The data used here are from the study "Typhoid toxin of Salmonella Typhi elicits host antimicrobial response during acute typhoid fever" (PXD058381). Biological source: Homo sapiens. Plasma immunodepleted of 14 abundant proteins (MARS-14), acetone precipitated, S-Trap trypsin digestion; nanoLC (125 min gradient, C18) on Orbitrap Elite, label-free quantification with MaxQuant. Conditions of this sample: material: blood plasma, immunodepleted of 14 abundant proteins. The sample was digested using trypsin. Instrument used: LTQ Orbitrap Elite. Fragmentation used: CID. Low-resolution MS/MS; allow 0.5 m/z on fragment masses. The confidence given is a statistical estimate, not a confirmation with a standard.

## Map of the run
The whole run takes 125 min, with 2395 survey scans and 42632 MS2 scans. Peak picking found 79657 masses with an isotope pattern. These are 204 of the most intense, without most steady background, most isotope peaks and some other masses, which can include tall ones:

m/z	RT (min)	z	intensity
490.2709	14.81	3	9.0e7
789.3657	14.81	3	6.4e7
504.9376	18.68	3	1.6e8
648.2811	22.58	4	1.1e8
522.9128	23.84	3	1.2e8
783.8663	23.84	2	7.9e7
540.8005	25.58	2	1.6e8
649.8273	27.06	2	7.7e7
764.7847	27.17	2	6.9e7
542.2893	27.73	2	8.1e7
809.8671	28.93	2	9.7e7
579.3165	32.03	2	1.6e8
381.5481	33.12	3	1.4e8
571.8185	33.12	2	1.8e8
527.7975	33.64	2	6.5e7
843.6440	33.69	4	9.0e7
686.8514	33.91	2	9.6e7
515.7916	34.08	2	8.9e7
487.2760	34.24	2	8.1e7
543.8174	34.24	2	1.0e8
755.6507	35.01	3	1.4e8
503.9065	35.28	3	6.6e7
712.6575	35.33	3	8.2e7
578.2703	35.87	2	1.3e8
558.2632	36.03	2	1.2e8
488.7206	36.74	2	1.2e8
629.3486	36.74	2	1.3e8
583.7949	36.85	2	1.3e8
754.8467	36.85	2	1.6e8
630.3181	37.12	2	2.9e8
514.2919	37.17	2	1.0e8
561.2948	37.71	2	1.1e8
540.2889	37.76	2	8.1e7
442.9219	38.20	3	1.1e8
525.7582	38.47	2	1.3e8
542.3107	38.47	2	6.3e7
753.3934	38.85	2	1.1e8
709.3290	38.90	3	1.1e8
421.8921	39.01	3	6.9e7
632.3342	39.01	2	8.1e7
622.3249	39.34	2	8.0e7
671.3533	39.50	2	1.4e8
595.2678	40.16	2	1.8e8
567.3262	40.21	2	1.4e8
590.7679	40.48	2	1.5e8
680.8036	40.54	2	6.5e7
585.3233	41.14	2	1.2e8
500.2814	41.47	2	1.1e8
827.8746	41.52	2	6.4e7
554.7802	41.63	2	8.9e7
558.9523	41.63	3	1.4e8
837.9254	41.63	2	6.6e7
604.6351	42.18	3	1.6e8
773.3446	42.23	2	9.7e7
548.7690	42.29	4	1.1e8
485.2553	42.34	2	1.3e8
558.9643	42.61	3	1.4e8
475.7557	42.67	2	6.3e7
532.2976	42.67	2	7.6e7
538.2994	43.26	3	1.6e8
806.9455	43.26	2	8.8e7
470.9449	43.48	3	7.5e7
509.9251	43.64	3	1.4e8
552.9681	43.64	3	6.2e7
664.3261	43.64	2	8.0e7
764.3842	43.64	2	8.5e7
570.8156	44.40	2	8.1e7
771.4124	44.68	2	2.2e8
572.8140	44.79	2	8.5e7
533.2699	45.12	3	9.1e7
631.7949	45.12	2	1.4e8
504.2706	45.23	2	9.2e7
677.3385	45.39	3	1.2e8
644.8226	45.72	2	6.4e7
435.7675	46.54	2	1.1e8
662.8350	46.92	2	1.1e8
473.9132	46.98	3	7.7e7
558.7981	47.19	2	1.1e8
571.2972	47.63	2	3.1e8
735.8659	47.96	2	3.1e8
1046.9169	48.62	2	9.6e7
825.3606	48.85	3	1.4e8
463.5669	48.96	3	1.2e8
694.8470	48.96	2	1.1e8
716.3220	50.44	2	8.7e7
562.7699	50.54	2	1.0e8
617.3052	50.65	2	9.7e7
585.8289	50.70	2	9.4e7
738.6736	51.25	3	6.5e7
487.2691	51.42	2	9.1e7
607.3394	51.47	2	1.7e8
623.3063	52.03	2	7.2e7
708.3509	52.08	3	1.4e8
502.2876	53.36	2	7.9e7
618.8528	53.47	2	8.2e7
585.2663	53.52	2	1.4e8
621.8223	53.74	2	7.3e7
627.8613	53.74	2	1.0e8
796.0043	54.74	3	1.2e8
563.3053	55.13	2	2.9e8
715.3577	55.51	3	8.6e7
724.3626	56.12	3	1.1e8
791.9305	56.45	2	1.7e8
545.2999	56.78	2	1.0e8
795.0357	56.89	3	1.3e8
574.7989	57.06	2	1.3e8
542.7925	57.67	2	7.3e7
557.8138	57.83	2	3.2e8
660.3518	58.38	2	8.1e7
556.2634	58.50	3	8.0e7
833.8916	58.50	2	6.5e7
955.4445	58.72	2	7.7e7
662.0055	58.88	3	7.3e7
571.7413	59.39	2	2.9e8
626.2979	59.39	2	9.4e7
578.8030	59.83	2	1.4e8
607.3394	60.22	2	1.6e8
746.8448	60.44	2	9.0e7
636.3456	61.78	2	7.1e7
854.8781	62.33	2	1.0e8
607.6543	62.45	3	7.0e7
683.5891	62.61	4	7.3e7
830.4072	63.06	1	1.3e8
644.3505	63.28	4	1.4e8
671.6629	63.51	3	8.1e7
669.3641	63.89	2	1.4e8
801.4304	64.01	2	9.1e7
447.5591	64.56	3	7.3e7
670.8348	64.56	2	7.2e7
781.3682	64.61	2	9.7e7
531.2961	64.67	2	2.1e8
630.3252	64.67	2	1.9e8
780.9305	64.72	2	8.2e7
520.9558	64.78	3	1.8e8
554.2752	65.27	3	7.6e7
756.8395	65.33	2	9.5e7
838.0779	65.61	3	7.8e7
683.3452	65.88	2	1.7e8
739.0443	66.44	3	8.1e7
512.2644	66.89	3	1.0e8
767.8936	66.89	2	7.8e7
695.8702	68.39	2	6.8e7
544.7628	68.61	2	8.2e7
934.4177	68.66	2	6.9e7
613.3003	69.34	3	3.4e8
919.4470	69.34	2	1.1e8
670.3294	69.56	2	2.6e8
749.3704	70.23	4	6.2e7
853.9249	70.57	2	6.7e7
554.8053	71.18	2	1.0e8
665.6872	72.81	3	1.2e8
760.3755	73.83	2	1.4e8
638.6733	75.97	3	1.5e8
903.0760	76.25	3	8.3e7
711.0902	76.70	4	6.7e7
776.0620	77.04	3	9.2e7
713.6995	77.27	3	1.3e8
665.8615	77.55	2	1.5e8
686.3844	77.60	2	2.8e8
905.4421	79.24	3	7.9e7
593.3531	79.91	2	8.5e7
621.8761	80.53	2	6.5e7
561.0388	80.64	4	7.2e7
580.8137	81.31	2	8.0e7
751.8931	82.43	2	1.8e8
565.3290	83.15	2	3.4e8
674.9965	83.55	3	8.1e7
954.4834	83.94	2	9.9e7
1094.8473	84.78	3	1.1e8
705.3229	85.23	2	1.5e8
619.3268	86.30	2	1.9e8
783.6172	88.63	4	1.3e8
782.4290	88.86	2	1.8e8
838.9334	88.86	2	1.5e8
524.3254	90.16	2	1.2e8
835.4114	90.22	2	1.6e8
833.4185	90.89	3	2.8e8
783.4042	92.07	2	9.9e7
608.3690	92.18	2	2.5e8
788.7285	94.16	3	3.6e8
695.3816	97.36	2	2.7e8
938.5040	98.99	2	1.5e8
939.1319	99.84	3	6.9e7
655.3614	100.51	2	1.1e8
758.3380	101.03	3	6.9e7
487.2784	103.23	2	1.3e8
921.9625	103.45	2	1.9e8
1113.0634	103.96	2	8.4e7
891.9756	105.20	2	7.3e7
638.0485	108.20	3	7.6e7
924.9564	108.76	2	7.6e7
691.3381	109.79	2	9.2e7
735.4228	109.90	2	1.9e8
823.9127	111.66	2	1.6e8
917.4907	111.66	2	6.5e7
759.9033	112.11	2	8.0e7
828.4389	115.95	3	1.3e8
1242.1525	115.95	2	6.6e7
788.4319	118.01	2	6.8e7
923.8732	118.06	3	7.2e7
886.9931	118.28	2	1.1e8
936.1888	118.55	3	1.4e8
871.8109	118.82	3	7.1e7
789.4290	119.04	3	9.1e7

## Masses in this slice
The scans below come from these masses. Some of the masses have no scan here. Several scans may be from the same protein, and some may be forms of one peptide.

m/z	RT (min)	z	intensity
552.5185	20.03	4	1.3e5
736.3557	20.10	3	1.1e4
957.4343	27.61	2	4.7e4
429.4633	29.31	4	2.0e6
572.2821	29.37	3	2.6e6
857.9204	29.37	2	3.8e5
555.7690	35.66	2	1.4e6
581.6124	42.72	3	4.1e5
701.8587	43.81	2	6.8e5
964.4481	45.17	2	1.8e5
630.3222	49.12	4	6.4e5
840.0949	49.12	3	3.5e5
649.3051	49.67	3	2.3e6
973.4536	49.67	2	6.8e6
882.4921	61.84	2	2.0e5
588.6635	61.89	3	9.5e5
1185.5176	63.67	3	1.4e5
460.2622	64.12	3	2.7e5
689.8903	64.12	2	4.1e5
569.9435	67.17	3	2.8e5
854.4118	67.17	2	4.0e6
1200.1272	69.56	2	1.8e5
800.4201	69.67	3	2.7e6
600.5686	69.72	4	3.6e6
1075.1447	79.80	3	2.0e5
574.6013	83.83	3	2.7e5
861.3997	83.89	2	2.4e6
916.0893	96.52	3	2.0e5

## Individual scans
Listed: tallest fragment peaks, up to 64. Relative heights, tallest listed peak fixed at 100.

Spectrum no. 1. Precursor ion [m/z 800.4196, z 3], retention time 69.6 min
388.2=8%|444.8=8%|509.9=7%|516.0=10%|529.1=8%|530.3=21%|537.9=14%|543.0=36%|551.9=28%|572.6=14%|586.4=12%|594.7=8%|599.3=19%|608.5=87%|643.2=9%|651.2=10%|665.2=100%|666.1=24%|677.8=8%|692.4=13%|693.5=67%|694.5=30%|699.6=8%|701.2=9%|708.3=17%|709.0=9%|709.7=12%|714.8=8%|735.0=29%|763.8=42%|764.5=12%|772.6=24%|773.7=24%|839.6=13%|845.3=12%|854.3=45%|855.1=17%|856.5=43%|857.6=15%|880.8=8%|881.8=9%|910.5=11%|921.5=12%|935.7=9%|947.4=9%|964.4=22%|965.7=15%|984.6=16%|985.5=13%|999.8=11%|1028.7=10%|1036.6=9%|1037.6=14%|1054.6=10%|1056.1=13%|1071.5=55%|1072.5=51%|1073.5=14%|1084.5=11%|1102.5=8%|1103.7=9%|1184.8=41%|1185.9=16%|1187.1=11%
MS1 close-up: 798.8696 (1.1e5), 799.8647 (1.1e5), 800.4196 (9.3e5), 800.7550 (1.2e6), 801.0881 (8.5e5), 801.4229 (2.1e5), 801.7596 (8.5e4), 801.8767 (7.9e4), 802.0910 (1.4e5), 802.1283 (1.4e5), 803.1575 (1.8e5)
Peak labels: 530.3 y6, 551.9 b10^2, 608.5 b11^2, 665.2 b12^2, 693.5 y7, 694.5 y7+i, 699.6 b13-H2O^2, 772.6 b14^2, 854.3 b15^2, 856.5 y8, 857.6 y8+i, 935.7 b16^2, 964.4 b17^2, 965.7 b9, 984.6 y9, 999.8 b18^2, 1036.6 y19^2, 1054.6 y10-NH3, 1071.5 y10, 1102.5 b10, 1184.8 y11, 1185.9 y11+i
Potential peptides:
1) TPEPRPSLSHLLSQYYGAGVAR (99%)
Source protein: N-acetylmuramoyl-L-alanine amidase (PGLYRP2, Q96PD5)

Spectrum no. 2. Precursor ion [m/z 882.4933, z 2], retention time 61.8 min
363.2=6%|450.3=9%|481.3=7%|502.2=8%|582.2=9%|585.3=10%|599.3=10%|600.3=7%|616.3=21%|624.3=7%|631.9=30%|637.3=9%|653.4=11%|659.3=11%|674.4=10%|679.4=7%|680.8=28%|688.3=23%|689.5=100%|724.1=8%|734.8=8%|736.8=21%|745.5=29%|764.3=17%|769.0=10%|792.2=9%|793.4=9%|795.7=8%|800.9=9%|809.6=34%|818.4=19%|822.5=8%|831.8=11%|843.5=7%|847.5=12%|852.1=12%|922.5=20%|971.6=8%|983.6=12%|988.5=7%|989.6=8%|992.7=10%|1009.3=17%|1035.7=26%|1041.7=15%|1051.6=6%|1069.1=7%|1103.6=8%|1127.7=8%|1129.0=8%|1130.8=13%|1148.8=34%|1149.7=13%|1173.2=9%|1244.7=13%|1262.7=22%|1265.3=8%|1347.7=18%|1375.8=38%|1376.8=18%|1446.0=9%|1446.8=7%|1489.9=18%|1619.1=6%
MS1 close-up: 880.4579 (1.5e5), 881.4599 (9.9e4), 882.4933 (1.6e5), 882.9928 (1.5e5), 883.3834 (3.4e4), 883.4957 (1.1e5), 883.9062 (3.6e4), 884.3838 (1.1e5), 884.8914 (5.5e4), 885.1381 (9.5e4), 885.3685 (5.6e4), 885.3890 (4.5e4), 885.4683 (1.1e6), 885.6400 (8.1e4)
Peak labels: 502.2 y4, 599.3 y5-NH3, 616.3 y5, 631.9 b11^2, 637.3 b6, 679.4 b12-H2O^2, 689.5 y11^2, 745.5 b13^2, 793.4 b7, 809.6 b14^2, 922.5 b8, 971.6 y8, 1035.7 b9, 1127.7 y9, 1130.8 b10-H2O, 1148.8 b10, 1149.7 b10+i, 1244.7 b11-H2O, 1262.7 b11, 1375.8 b12, 1376.8 b12+i, 1489.9 b13
Potential peptides:
1) TAVDHIREILNINQK (99%)
Source protein: Complement C2 (C2, P06681)

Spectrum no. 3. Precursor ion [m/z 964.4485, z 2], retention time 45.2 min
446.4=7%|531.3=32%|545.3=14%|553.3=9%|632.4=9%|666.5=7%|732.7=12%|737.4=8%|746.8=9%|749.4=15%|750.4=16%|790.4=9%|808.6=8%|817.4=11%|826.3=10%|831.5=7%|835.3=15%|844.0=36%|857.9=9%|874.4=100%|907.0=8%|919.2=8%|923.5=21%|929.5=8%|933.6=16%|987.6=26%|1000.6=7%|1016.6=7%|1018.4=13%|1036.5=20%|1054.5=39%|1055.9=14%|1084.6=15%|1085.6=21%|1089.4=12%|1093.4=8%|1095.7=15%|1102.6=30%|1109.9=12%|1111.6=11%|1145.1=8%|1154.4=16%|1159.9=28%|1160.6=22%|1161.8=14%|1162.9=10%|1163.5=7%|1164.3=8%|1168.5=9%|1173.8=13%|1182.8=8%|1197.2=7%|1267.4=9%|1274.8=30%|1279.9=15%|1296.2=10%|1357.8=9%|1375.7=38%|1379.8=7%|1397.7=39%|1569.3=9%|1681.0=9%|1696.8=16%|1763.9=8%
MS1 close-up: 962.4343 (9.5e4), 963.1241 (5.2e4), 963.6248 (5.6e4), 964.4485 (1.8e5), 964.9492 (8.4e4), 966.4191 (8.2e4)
Peak labels: 531.3 y5, 553.3 b6, 632.4 y6, 737.4 b8-H2O, 808.6 b9-H2O, 817.4 y8, 826.3 b9, 844.0 y17^2, 874.4 y9, 907.0 y19-H2O^2, 923.5 b10-H2O, 987.6 y10, 1036.5 b11-H2O, 1054.5 b11, 1084.6 y11-H2O, 1085.6 y11-NH3, 1102.6 y11, 1111.6 b12, 1274.8 y13, 1357.8 y14-H2O, 1375.7 y14, 1379.8 b15-H2O, 1397.7 b15, 1763.9 b19-H2O
Potential peptides:
1) D(-h2o)GSPDVTTADIGANTPDATK (35%)
2) DGS(-h2o)PDVTTADIGANTPDATK (35%)
3) DGSPD(-h2o)VTTADIGANTPDATK (15%)
4) something else (15%)
The peaks do not settle the modification site.
Source protein: N-acetylmuramoyl-L-alanine amidase (PGLYRP2, Q96PD5)

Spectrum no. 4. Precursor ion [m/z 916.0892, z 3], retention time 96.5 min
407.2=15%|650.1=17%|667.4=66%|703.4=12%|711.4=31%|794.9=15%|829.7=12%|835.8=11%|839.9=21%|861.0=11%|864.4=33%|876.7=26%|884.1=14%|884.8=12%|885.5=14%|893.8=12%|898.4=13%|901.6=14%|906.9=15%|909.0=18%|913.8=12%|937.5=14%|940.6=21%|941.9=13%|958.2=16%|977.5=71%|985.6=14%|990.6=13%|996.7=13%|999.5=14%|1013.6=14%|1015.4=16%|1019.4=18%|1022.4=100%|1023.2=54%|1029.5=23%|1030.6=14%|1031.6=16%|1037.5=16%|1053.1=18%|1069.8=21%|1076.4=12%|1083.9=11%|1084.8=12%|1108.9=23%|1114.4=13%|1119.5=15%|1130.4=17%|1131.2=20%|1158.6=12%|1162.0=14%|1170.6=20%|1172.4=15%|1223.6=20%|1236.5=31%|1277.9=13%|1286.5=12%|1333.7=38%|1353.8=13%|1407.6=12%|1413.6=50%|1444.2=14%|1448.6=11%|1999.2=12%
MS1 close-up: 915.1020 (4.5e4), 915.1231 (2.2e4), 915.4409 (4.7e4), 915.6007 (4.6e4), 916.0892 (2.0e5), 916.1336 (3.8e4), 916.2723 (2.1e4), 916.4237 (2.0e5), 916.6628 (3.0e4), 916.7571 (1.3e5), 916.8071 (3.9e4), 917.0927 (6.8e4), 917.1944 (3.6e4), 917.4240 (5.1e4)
Peak labels: 407.2 y3, 667.4 y11^2, 703.4 b6, 835.8 b14^2, 864.4 y7, 885.5 b15^2, 941.9 b16^2, 977.5 y8, 985.6 b17^2, 1013.6 y17-H2O^2, 1022.4 y17^2, 1076.4 y9, 1114.4 b19^2, 1130.4 y19^2, 1162.0 b20-NH3^2 or b20-H2O^2, 1170.6 b20^2, 1223.6 y20^2, 1236.5 y10 or b21^2, 1333.7 y11, 1413.6 b12, 1448.6 y12
Potential peptides:
1) N(deam)GQWSEPPKC(cam)LDPC(cam)VISQEIMEK (90%)
2) NGQ(deam)WSEPPKC(cam)LDPC(cam)VISQEIMEK (5%)
The peaks do not settle the modification site.
Source protein: Complement factor H-related protein 2 (CFHR2, P36980)

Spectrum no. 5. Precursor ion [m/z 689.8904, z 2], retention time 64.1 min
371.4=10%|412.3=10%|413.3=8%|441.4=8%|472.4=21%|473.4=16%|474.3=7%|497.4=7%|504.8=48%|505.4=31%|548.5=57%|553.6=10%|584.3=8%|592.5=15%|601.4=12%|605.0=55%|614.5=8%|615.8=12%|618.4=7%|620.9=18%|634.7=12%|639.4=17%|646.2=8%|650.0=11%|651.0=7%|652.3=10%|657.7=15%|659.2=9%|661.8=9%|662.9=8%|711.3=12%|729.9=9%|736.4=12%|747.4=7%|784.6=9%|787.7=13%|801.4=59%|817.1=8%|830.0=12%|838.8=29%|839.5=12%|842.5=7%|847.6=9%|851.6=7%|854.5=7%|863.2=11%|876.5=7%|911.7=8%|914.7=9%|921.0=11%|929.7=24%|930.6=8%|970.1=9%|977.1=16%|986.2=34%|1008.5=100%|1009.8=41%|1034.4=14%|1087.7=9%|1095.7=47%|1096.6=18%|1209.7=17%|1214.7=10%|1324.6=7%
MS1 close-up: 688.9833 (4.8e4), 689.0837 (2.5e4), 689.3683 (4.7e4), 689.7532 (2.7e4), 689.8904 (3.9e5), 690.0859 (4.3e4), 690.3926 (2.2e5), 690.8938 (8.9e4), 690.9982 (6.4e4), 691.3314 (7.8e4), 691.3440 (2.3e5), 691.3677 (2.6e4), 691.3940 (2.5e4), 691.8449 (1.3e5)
Peak labels: 371.4 b4, 497.4 a6, 504.8 y9^2, 548.5 y10^2, 592.5 y5, 605.0 y11^2, 787.7 b8, 854.5 y7, 911.7 y8, 1008.5 y9, 1095.7 y10, 1096.6 y10+i, 1214.7 b12-H2O
Potential peptides:
1) AVISPGFDVFAKK (99%)
Source protein: Complement C2 (C2, P06681)

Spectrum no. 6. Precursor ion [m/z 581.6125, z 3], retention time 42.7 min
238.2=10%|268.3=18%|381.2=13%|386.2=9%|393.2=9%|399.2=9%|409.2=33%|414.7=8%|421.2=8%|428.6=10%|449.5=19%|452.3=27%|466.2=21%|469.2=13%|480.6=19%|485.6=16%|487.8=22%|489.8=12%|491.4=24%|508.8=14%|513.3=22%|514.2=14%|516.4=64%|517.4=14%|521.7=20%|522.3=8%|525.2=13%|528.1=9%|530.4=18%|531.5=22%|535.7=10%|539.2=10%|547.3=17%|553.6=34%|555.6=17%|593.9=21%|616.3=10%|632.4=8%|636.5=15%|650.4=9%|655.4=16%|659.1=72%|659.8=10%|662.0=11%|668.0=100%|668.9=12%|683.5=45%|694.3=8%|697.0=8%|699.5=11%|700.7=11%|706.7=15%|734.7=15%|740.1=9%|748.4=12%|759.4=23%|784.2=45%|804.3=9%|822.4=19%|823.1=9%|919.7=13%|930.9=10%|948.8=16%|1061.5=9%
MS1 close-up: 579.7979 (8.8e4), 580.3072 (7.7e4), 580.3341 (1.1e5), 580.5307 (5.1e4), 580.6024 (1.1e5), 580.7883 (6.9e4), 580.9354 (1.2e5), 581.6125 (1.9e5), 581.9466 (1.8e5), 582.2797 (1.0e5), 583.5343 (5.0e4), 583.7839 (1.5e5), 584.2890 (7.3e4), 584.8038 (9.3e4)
Peak labels: 381.2 a3, 409.2 b3, 513.3 y4, 516.4 y10-H2O^2, 525.2 y10^2, 553.6 y14^3, 616.3 b11^2, 668.0 y12^2, 683.5 y6, 694.3 b5, 804.3 b7-H2O, 822.4 b7
Potential peptides:
1) (fo)-GWHWVGAHTLGHNSR (30%)
2) something else (70%)
Source protein: N-acetylmuramoyl-L-alanine amidase (PGLYRP2, Q96PD5), if the peptide is right

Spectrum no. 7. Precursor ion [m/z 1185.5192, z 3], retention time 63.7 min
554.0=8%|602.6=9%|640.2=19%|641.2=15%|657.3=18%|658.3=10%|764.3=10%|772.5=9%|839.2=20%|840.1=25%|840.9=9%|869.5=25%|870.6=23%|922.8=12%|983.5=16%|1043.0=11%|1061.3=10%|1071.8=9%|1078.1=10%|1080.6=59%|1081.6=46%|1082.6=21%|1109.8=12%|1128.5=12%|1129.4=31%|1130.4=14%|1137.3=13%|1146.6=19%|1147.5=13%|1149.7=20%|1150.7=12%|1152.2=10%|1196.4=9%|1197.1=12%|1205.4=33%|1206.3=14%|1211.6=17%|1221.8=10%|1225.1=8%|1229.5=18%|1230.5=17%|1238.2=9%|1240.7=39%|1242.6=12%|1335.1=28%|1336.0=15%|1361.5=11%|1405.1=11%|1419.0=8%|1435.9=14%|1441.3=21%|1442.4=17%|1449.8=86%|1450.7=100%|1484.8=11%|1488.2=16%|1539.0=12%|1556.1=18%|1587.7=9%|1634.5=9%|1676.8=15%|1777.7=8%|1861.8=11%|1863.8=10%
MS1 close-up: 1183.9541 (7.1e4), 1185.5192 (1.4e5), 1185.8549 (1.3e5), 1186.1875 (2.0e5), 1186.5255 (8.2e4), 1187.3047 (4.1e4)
Peak labels: 602.6 b10^2 or y6, 640.2 b5-NH3, 657.3 b5, 658.3 b5+i, 772.5 y8, 839.2 y17^2, 869.5 y9, 983.5 y10, 1061.3 b19^2 or y21^2, 1080.6 y11, 1081.6 y11+i, 1128.5 b9-H2O, 1129.4 b9-NH3, 1130.4 b9-NH3+i, 1146.6 b9, 1147.5 b9+i, 1205.4 y24^2, 1238.2 b22^2, 1240.7 y12, 1449.8 y28^2, 1556.1 y30^2, 1676.8 y17
Potential peptides:
1) QC(cam)RPN(deam)GMWDGETAVC(cam)DNGAGHC(cam)PNPGISLGAVR (85%)
2) something else (15%)
Source protein: Complement C2 (C2, P06681)

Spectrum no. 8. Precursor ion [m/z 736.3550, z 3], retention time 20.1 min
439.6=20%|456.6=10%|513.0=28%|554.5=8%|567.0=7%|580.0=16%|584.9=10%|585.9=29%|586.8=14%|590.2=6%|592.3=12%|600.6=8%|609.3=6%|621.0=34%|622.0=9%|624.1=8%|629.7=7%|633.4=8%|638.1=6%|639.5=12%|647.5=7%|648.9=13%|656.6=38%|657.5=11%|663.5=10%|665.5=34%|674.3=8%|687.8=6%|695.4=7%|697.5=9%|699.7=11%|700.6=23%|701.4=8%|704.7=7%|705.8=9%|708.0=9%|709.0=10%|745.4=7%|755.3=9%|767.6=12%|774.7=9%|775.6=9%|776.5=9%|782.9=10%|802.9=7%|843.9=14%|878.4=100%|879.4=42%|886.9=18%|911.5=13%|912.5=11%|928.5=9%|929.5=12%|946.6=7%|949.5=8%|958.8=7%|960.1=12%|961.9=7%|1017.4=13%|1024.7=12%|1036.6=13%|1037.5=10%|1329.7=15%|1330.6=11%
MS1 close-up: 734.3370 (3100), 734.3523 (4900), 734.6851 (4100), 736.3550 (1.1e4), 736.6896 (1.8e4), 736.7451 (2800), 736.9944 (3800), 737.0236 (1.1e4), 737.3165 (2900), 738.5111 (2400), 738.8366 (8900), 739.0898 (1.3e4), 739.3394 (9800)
Peak labels: 592.3 y11^2, 621.0 b11-H2O^2, 629.7 b11^2, 648.9 y12^2, 656.6 b12-H2O^2, 665.5 b12^2, 878.4 y8, 879.4 y8+i, 911.5 b8, 949.5 y9, 960.1 b18^2, 1024.7 b9, 1036.6 y10, 1037.5 y10+i, 1329.7 b12, 1330.6 b12+i
Potential peptides:
1) TRHTASAWLM(ox)SAPNSGPHNR (90%)
Source protein: N-acetylmuramoyl-L-alanine amidase (PGLYRP2, Q96PD5)

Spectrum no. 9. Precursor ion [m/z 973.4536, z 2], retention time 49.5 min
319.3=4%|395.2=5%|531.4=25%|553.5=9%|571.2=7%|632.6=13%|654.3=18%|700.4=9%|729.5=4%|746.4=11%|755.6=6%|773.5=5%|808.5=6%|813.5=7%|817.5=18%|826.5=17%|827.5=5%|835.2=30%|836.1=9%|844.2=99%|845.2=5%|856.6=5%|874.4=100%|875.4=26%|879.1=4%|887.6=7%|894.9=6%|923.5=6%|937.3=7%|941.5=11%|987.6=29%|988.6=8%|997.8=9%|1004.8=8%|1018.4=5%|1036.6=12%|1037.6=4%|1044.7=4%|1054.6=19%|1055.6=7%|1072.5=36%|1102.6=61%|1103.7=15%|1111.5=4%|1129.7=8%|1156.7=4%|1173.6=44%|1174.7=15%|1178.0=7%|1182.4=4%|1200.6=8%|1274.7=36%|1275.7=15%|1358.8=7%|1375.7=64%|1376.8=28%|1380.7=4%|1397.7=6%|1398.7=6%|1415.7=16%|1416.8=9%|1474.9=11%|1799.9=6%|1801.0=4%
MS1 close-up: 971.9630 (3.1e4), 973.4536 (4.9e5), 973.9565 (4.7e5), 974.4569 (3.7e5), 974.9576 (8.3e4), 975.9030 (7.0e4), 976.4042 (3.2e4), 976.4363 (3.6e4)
Peak labels: 319.3 y3, 531.4 y5, 571.2 b6, 632.6 y6, 654.3 b7-H2O, 746.4 y7, 773.5 b8, 817.5 y8, 826.5 b9-H2O, 827.5 b9-H2O+i, 835.2 y17-H2O^2, 844.2 y17^2, 856.6 y9-H2O, 874.4 y9, 875.4 y9+i, 887.6 y18^2, 941.5 b10-H2O, 987.6 y10, 988.6 y10+i, 1054.6 b11-H2O, 1055.6 b11-H2O+i, 1072.5 b11, 1102.6 y11, 1103.7 y11+i, 1111.5 b12-H2O, 1129.7 b12, 1156.7 y12-NH3, 1173.6 y12, 1174.7 y12+i, 1200.6 b13, 1274.7 y13, 1275.7 y13+i, 1358.8 y14-NH3, 1375.7 y14, 1376.8 y14+i, 1397.7 b15-H2O, 1415.7 b15, 1416.8 b15+i, 1474.9 y15, 1799.9 b19, 1801.0 b19+i
Potential peptides:
1) DGSPDVTTADIGANTPDATK (99%)
Source protein: N-acetylmuramoyl-L-alanine amidase (PGLYRP2, Q96PD5)

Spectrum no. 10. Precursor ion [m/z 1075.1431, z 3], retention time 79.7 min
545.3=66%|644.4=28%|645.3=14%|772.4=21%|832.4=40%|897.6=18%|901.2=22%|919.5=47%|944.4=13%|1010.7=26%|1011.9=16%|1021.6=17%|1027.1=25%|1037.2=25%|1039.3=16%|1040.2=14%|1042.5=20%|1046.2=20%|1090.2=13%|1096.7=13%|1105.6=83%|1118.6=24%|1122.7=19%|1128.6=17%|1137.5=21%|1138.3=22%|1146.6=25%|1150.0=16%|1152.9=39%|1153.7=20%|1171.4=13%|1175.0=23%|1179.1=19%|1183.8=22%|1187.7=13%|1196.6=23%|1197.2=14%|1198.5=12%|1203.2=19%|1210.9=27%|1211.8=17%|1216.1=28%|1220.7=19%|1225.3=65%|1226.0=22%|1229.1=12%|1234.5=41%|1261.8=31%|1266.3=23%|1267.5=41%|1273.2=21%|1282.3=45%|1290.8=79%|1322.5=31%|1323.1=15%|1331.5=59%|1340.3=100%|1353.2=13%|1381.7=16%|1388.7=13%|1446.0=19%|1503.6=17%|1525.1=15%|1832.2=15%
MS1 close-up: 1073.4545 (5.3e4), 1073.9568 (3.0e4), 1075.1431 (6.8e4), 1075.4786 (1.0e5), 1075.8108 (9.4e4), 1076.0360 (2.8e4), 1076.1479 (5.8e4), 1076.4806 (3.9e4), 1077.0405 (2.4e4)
Peak labels: 545.3 y4, 644.4 b6-NH3, 645.3 b6-NH3+i, 772.4 y14^2, 832.4 y7, 919.5 y8, 1010.7 b19^2, 1105.6 y9, 1146.6 y20^2, 1152.9 b21^2, 1175.0 y21^2, 1187.7 b22-H2O^2 or y10-NH3, 1196.6 b22^2, 1216.1 b23-H2O^2, 1225.3 b23^2, 1261.8 y11, 1273.2 y23-H2O^2, 1282.3 y23^2, 1331.5 y24^2 or b25-H2O^2, 1340.3 b25^2, 1525.1 b28^2
Potential peptides:
1) C(cam)SSNLVLTGSSEREC(cam)QGN(-nh3)GVWSGTEPIC(cam)R (45%)
2) C(cam)SSNLVLTGSSEREC(cam)Q(-nh3)GNGVWSGTEPIC(cam)R (25%)
3) something else (30%)
The peaks do not settle the modification site.
Source protein: Complement C2 (C2, P06681), if the peptide is right

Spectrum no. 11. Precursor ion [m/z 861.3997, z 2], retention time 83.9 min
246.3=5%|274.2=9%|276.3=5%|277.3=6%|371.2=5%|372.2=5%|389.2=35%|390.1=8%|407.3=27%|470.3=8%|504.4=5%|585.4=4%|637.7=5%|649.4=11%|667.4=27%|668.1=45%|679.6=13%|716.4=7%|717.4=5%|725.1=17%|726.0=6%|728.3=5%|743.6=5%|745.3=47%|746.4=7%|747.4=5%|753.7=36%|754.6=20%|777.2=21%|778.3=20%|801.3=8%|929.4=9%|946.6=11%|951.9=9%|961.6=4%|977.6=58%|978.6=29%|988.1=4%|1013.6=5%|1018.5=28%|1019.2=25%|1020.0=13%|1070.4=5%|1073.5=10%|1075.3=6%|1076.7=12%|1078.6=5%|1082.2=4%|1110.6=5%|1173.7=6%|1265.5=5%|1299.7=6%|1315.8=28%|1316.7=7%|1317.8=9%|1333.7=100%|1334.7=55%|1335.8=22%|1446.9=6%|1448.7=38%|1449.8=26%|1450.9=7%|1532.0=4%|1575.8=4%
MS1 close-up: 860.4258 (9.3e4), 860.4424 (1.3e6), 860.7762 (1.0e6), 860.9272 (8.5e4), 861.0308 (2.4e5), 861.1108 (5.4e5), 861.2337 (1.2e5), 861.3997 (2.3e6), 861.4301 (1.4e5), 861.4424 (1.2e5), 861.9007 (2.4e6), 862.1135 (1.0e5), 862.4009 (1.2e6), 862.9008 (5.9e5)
Compared with scan 4, this peptide measures about 1024.46 Da lighter. The peaks in common include scan 4's y3, y8, y9, y11, y11^2 and y12. Moved by the same mass: that scan's b12 to 389.2 (b3 here).
Peak labels: 246.3 a2, 274.2 b2, 276.3 y2, 371.2 b3-H2O, 372.2 b3-NH3, 389.2 b3, 390.1 b3+i, 407.3 y3, 649.4 y5, 667.4 y11^2, 725.1 y12^2, 728.3 b6-NH3, 745.3 b6, 746.4 b6+i, 777.2 y6, 977.6 y8, 978.6 y8+i, 1073.5 b9, 1076.7 y9, 1315.8 b11 or y11-H2O, 1333.7 y11, 1334.7 y11+i, 1446.9 b12, 1448.7 y12, 1449.8 y12+i, 1575.8 b13
Potential peptides:
1) C(cam)LDPC(cam)VISQEIMEK (99%)
Source protein: Complement factor H-related protein 2 (CFHR2, P36980)

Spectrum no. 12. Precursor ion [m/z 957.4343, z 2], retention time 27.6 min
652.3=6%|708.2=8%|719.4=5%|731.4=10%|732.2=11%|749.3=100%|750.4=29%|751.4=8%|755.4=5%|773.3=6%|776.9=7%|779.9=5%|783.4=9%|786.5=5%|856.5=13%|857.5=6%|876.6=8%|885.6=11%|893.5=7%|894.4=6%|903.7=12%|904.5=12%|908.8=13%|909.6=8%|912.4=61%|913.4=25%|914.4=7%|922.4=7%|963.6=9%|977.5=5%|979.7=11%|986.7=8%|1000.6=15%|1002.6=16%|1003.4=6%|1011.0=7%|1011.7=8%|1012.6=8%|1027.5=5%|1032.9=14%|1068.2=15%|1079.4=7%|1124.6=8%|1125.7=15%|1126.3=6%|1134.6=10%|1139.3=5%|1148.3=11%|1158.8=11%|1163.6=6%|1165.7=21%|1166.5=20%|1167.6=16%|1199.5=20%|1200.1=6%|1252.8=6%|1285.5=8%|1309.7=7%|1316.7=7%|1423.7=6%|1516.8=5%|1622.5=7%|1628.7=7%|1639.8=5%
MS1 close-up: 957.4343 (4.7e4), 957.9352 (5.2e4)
Peak labels: 652.3 y5, 731.4 y6-H2O, 749.3 y6, 750.4 y6+i, 773.3 b7-NH3, 856.5 y14^2, 885.6 b8-H2O, 903.7 b8, 912.4 y7, 913.4 y7+i, 1002.6 b9, 1003.4 b9+i, 1011.7 y8, 1124.6 y9, 1165.7 b10, 1252.8 y10, 1309.7 y11, 1423.7 y12
Potential peptides:
1) AMC(cam)QNGKLVYPSC(cam)EEK (99%)
Source protein: Complement factor H-related protein 2 (CFHR2, P36980)

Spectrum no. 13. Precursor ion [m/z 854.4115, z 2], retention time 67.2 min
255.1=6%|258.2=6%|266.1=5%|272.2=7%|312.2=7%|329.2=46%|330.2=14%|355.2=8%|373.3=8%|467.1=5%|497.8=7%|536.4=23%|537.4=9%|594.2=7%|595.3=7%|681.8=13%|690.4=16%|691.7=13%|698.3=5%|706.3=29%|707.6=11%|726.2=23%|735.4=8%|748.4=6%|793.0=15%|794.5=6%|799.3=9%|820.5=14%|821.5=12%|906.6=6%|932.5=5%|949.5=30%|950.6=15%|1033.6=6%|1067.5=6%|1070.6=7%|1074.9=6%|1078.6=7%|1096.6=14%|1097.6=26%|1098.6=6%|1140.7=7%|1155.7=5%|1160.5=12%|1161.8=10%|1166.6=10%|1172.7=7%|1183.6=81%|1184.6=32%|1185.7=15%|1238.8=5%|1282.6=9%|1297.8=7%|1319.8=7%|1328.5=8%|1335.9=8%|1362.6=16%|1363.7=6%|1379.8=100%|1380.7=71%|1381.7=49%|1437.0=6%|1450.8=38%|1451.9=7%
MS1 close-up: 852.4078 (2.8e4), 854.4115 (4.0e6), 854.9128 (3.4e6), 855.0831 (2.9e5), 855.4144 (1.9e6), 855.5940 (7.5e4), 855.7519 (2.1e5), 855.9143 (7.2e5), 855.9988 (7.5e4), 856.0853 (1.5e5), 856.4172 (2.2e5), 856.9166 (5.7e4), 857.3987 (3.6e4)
Peak labels: 258.2 b2, 272.2 y2, 329.2 b3, 355.2 y3-H2O, 373.3 y3, 536.4 y4, 537.4 y4+i, 594.2 b6-H2O, 690.4 y12^2, 706.3 y6, 726.2 y13^2, 820.5 y7, 932.5 y8-NH3, 949.5 y8, 950.6 y8+i, 1078.6 y9-H2O, 1096.6 y9, 1155.7 b11-NH3, 1166.6 y10-NH3, 1172.7 b11, 1183.6 y10, 1184.6 y10+i, 1282.6 y11, 1362.6 y12-NH3, 1363.7 y12-NH3+i, 1379.8 y12, 1380.7 y12+i, 1450.8 y13, 1451.9 y13+i
Potential peptides:
1) C(cam)PAPVSFENGIYTPR (99%)
Source protein: Complement C2 (C2, P06681)

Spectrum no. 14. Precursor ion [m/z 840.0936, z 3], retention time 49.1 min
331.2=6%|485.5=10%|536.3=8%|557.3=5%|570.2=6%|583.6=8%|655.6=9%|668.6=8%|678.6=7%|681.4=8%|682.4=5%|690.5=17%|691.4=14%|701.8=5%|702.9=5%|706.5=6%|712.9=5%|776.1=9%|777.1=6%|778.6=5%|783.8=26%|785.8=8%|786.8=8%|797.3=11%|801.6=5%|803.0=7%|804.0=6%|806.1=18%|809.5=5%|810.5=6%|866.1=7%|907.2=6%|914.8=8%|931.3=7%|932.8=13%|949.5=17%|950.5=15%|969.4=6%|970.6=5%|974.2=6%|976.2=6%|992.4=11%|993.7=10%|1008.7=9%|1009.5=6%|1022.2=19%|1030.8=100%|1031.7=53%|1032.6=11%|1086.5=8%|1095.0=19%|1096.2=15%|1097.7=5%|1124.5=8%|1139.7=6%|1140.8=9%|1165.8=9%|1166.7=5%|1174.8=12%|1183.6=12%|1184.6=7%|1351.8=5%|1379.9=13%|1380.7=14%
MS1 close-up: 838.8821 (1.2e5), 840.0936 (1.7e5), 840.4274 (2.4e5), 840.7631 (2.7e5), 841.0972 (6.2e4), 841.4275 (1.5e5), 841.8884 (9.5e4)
Against scan 13, this peptide measures about 810.45 Da heavier. Shared peaks include scan 13's y4, y6, y8, y10, y12 and y12^2. Moved by the same mass: scan 13's b3 to 1139.7 (b10 here).
Peak labels: 331.2 b3, 536.3 y4, 668.6 b12^2, 690.5 y12^2, 706.5 y6, 783.8 y20^3, 785.8 b14^2, 907.2 b16^2, 932.8 y16^2, 949.5 y8, 992.4 b18^2, 1030.8 y18^2, 1095.0 y19^2, 1124.5 b20^2, 1139.7 b10, 1174.8 y20^2, 1183.6 y10, 1184.6 y10+i, 1379.9 y12
Potential peptides:
1) AVC(cam)KPVRC(cam)PAPVSFENGIYTPR (99%)
Source protein: Complement C2 (C2, P06681)

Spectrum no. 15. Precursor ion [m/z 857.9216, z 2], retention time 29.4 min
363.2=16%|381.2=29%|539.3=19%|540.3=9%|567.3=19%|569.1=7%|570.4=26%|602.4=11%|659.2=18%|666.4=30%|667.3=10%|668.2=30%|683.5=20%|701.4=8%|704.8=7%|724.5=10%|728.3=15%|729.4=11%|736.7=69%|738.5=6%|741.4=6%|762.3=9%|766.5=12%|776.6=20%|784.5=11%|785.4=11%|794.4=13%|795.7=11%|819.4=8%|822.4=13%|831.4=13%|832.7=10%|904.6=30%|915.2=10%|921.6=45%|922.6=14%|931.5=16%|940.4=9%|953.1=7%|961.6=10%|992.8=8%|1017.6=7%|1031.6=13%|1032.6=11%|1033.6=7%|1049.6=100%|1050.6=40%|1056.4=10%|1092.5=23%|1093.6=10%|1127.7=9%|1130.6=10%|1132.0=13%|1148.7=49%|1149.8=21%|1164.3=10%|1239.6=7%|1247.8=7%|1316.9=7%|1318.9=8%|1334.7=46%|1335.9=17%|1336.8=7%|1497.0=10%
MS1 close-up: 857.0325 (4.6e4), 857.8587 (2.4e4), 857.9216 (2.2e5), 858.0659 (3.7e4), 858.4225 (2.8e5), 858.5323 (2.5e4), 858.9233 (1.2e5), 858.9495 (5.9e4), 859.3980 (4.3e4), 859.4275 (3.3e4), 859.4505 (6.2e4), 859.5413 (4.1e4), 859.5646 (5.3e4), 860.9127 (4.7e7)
Peak labels: 363.2 b3-H2O, 381.2 b3, 539.3 a4, 567.3 b4, 570.4 y5, 666.4 b5, 667.3 b5+i, 668.2 y12^2, 683.5 y6, 736.7 y13^2, 766.5 y7-H2O or a7, 784.5 y7, 794.4 b7, 921.6 y8, 922.6 y8+i, 931.5 b8, 1031.6 y10-H2O, 1049.6 y10, 1050.6 y10+i, 1127.7 b10-H2O, 1130.6 y11-H2O, 1148.7 y11, 1149.8 y11+i, 1316.9 y12-H2O, 1334.7 y12, 1335.9 y12+i
Potential peptides:
1) GWHWVGAHTLGHNSR (99%)
Source protein: N-acetylmuramoyl-L-alanine amidase (PGLYRP2, Q96PD5)

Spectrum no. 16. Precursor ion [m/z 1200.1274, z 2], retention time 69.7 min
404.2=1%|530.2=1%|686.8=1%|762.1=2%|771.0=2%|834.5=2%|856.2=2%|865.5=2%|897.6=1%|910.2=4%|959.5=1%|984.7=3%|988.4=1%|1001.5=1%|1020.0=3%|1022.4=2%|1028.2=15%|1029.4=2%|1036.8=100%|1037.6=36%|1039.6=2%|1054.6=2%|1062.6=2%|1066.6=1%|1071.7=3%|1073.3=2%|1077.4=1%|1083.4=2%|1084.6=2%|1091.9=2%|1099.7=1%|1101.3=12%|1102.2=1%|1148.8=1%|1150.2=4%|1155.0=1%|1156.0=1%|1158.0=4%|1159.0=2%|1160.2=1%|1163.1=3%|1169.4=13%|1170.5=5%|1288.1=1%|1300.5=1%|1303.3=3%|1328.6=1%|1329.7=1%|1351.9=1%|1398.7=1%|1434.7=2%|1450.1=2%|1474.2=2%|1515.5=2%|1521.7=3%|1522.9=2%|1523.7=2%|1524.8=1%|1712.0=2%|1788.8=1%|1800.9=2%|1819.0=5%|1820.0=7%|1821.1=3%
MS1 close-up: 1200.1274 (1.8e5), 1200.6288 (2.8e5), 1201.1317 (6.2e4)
The same neutral mass as scan 1, at another charge and at about the same time. Shared peaks include scan 1's y9, y10 and y19^2.
Peak labels: 910.2 y17^2, 984.7 y9, 1036.8 y19^2, 1071.7 y10, 1084.6 b10-H2O, 1101.3 y20^2, 1521.7 y14, 1522.9 y14+i, 1819.0 y17, 1820.0 y17+i
Potential peptides:
1) TPEPRPSLSHLLSQYYGAGVAR (99%)
Source protein: N-acetylmuramoyl-L-alanine amidase (PGLYRP2, Q96PD5)

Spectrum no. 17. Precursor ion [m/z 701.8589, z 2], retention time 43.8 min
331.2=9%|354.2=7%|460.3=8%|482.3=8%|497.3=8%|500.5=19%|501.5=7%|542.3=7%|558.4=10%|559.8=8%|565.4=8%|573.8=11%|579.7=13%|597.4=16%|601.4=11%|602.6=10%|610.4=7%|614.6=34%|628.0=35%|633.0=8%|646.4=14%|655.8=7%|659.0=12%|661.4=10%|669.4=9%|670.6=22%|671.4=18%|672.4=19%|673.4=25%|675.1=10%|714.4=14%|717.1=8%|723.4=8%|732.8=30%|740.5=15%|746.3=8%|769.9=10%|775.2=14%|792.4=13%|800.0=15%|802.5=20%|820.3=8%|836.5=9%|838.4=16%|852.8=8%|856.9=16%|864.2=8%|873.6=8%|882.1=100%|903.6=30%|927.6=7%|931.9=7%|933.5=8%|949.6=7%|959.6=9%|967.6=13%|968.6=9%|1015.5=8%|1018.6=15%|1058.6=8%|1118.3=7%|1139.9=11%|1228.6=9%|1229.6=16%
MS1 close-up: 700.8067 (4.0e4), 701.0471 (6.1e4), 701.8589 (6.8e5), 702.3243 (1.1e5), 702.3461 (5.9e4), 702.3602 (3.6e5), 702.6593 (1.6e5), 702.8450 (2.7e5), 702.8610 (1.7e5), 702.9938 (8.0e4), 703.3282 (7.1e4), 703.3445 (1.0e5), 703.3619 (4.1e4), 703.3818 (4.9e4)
Peak labels: 482.3 b4-H2O, 601.4 b5, 714.4 b6, 802.5 y7, 903.6 y8, 1018.6 y9, 1058.6 b9, 1228.6 b11
Potential peptides:
1) (fo)-TVRDTLPSC(cam)AVR (80%)
2) T(fo)VRDTLPSC(cam)AVR (5%)
3) something else (15%)
The peaks do not settle the modification site.
Source protein: N-acetylmuramoyl-L-alanine amidase (PGLYRP2, Q96PD5)

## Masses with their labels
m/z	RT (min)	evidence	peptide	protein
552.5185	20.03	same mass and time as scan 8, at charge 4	TRHTASAWLM(ox)SAPNSGPHNR	PGLYRP2
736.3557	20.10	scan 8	TRHTASAWLM(ox)SAPNSGPHNR	PGLYRP2
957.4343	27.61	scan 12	AMC(cam)QNGKLVYPSC(cam)EEK	CFHR2
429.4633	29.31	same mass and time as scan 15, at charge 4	GWHWVGAHTLGHNSR	PGLYRP2
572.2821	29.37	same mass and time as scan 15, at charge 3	GWHWVGAHTLGHNSR	PGLYRP2
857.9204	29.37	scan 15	GWHWVGAHTLGHNSR	PGLYRP2
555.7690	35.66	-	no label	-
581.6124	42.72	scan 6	(fo)-GWHWVGAHTLGHNSR (only a guess)	PGLYRP2, if the peptide is right
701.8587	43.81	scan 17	(fo)-TVRDTLPSC(cam)AVR (site uncertain)	PGLYRP2
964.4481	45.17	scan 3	D(-h2o)GSPDVTTADIGANTPDATK (site uncertain)	PGLYRP2
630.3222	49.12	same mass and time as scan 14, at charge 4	AVC(cam)KPVRC(cam)PAPVSFENGIYTPR	C2
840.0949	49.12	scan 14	AVC(cam)KPVRC(cam)PAPVSFENGIYTPR	C2
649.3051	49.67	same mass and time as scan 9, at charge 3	DGSPDVTTADIGANTPDATK	PGLYRP2
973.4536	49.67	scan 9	DGSPDVTTADIGANTPDATK	PGLYRP2
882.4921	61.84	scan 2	TAVDHIREILNINQK	C2
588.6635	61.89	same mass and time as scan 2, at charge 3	TAVDHIREILNINQK	C2
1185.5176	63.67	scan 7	QC(cam)RPN(deam)GMWDGETAVC(cam)DNGAGHC(cam)PNPGISLGAVR	C2
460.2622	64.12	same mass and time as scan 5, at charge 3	AVISPGFDVFAKK	C2
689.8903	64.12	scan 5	AVISPGFDVFAKK	C2
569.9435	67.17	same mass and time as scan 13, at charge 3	C(cam)PAPVSFENGIYTPR	C2
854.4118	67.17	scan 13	C(cam)PAPVSFENGIYTPR	C2
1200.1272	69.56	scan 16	TPEPRPSLSHLLSQYYGAGVAR	PGLYRP2
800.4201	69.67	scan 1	TPEPRPSLSHLLSQYYGAGVAR	PGLYRP2
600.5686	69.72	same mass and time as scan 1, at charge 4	TPEPRPSLSHLLSQYYGAGVAR	PGLYRP2
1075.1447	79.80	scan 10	C(cam)SSNLVLTGSSEREC(cam)QGN(-nh3)GVWSGTEPIC(cam)R (only a guess)	C2, if the peptide is right
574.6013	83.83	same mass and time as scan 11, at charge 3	C(cam)LDPC(cam)VISQEIMEK	CFHR2
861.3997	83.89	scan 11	C(cam)LDPC(cam)VISQEIMEK	CFHR2
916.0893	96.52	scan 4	N(deam)GQWSEPPKC(cam)LDPC(cam)VISQEIMEK (site uncertain)	CFHR2

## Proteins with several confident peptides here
- Scans 1, 3, 8, 9, 15, 16 and 17: 5 peptides of N-acetylmuramoyl-L-alanine amidase (PGLYRP2, Q96PD5). These scans cover residues 46-65, 175-194, 289-310, 462-476 and 498-509 of its 576 residues. Scan 6 may belong here too.
- Scans 2, 5, 7, 13 and 14: 5 peptides of Complement C2 (C2, P06681). These scans cover residues 82-103, 130-162, 387-401 and 538-550 of its 752 residues. Scan 10 may belong here too.
- Scans 4, 11 and 12: 3 peptides of Complement factor H-related protein 2 (CFHR2, P36980). These scans cover residues 194-216 and 255-270 of its 270 residues.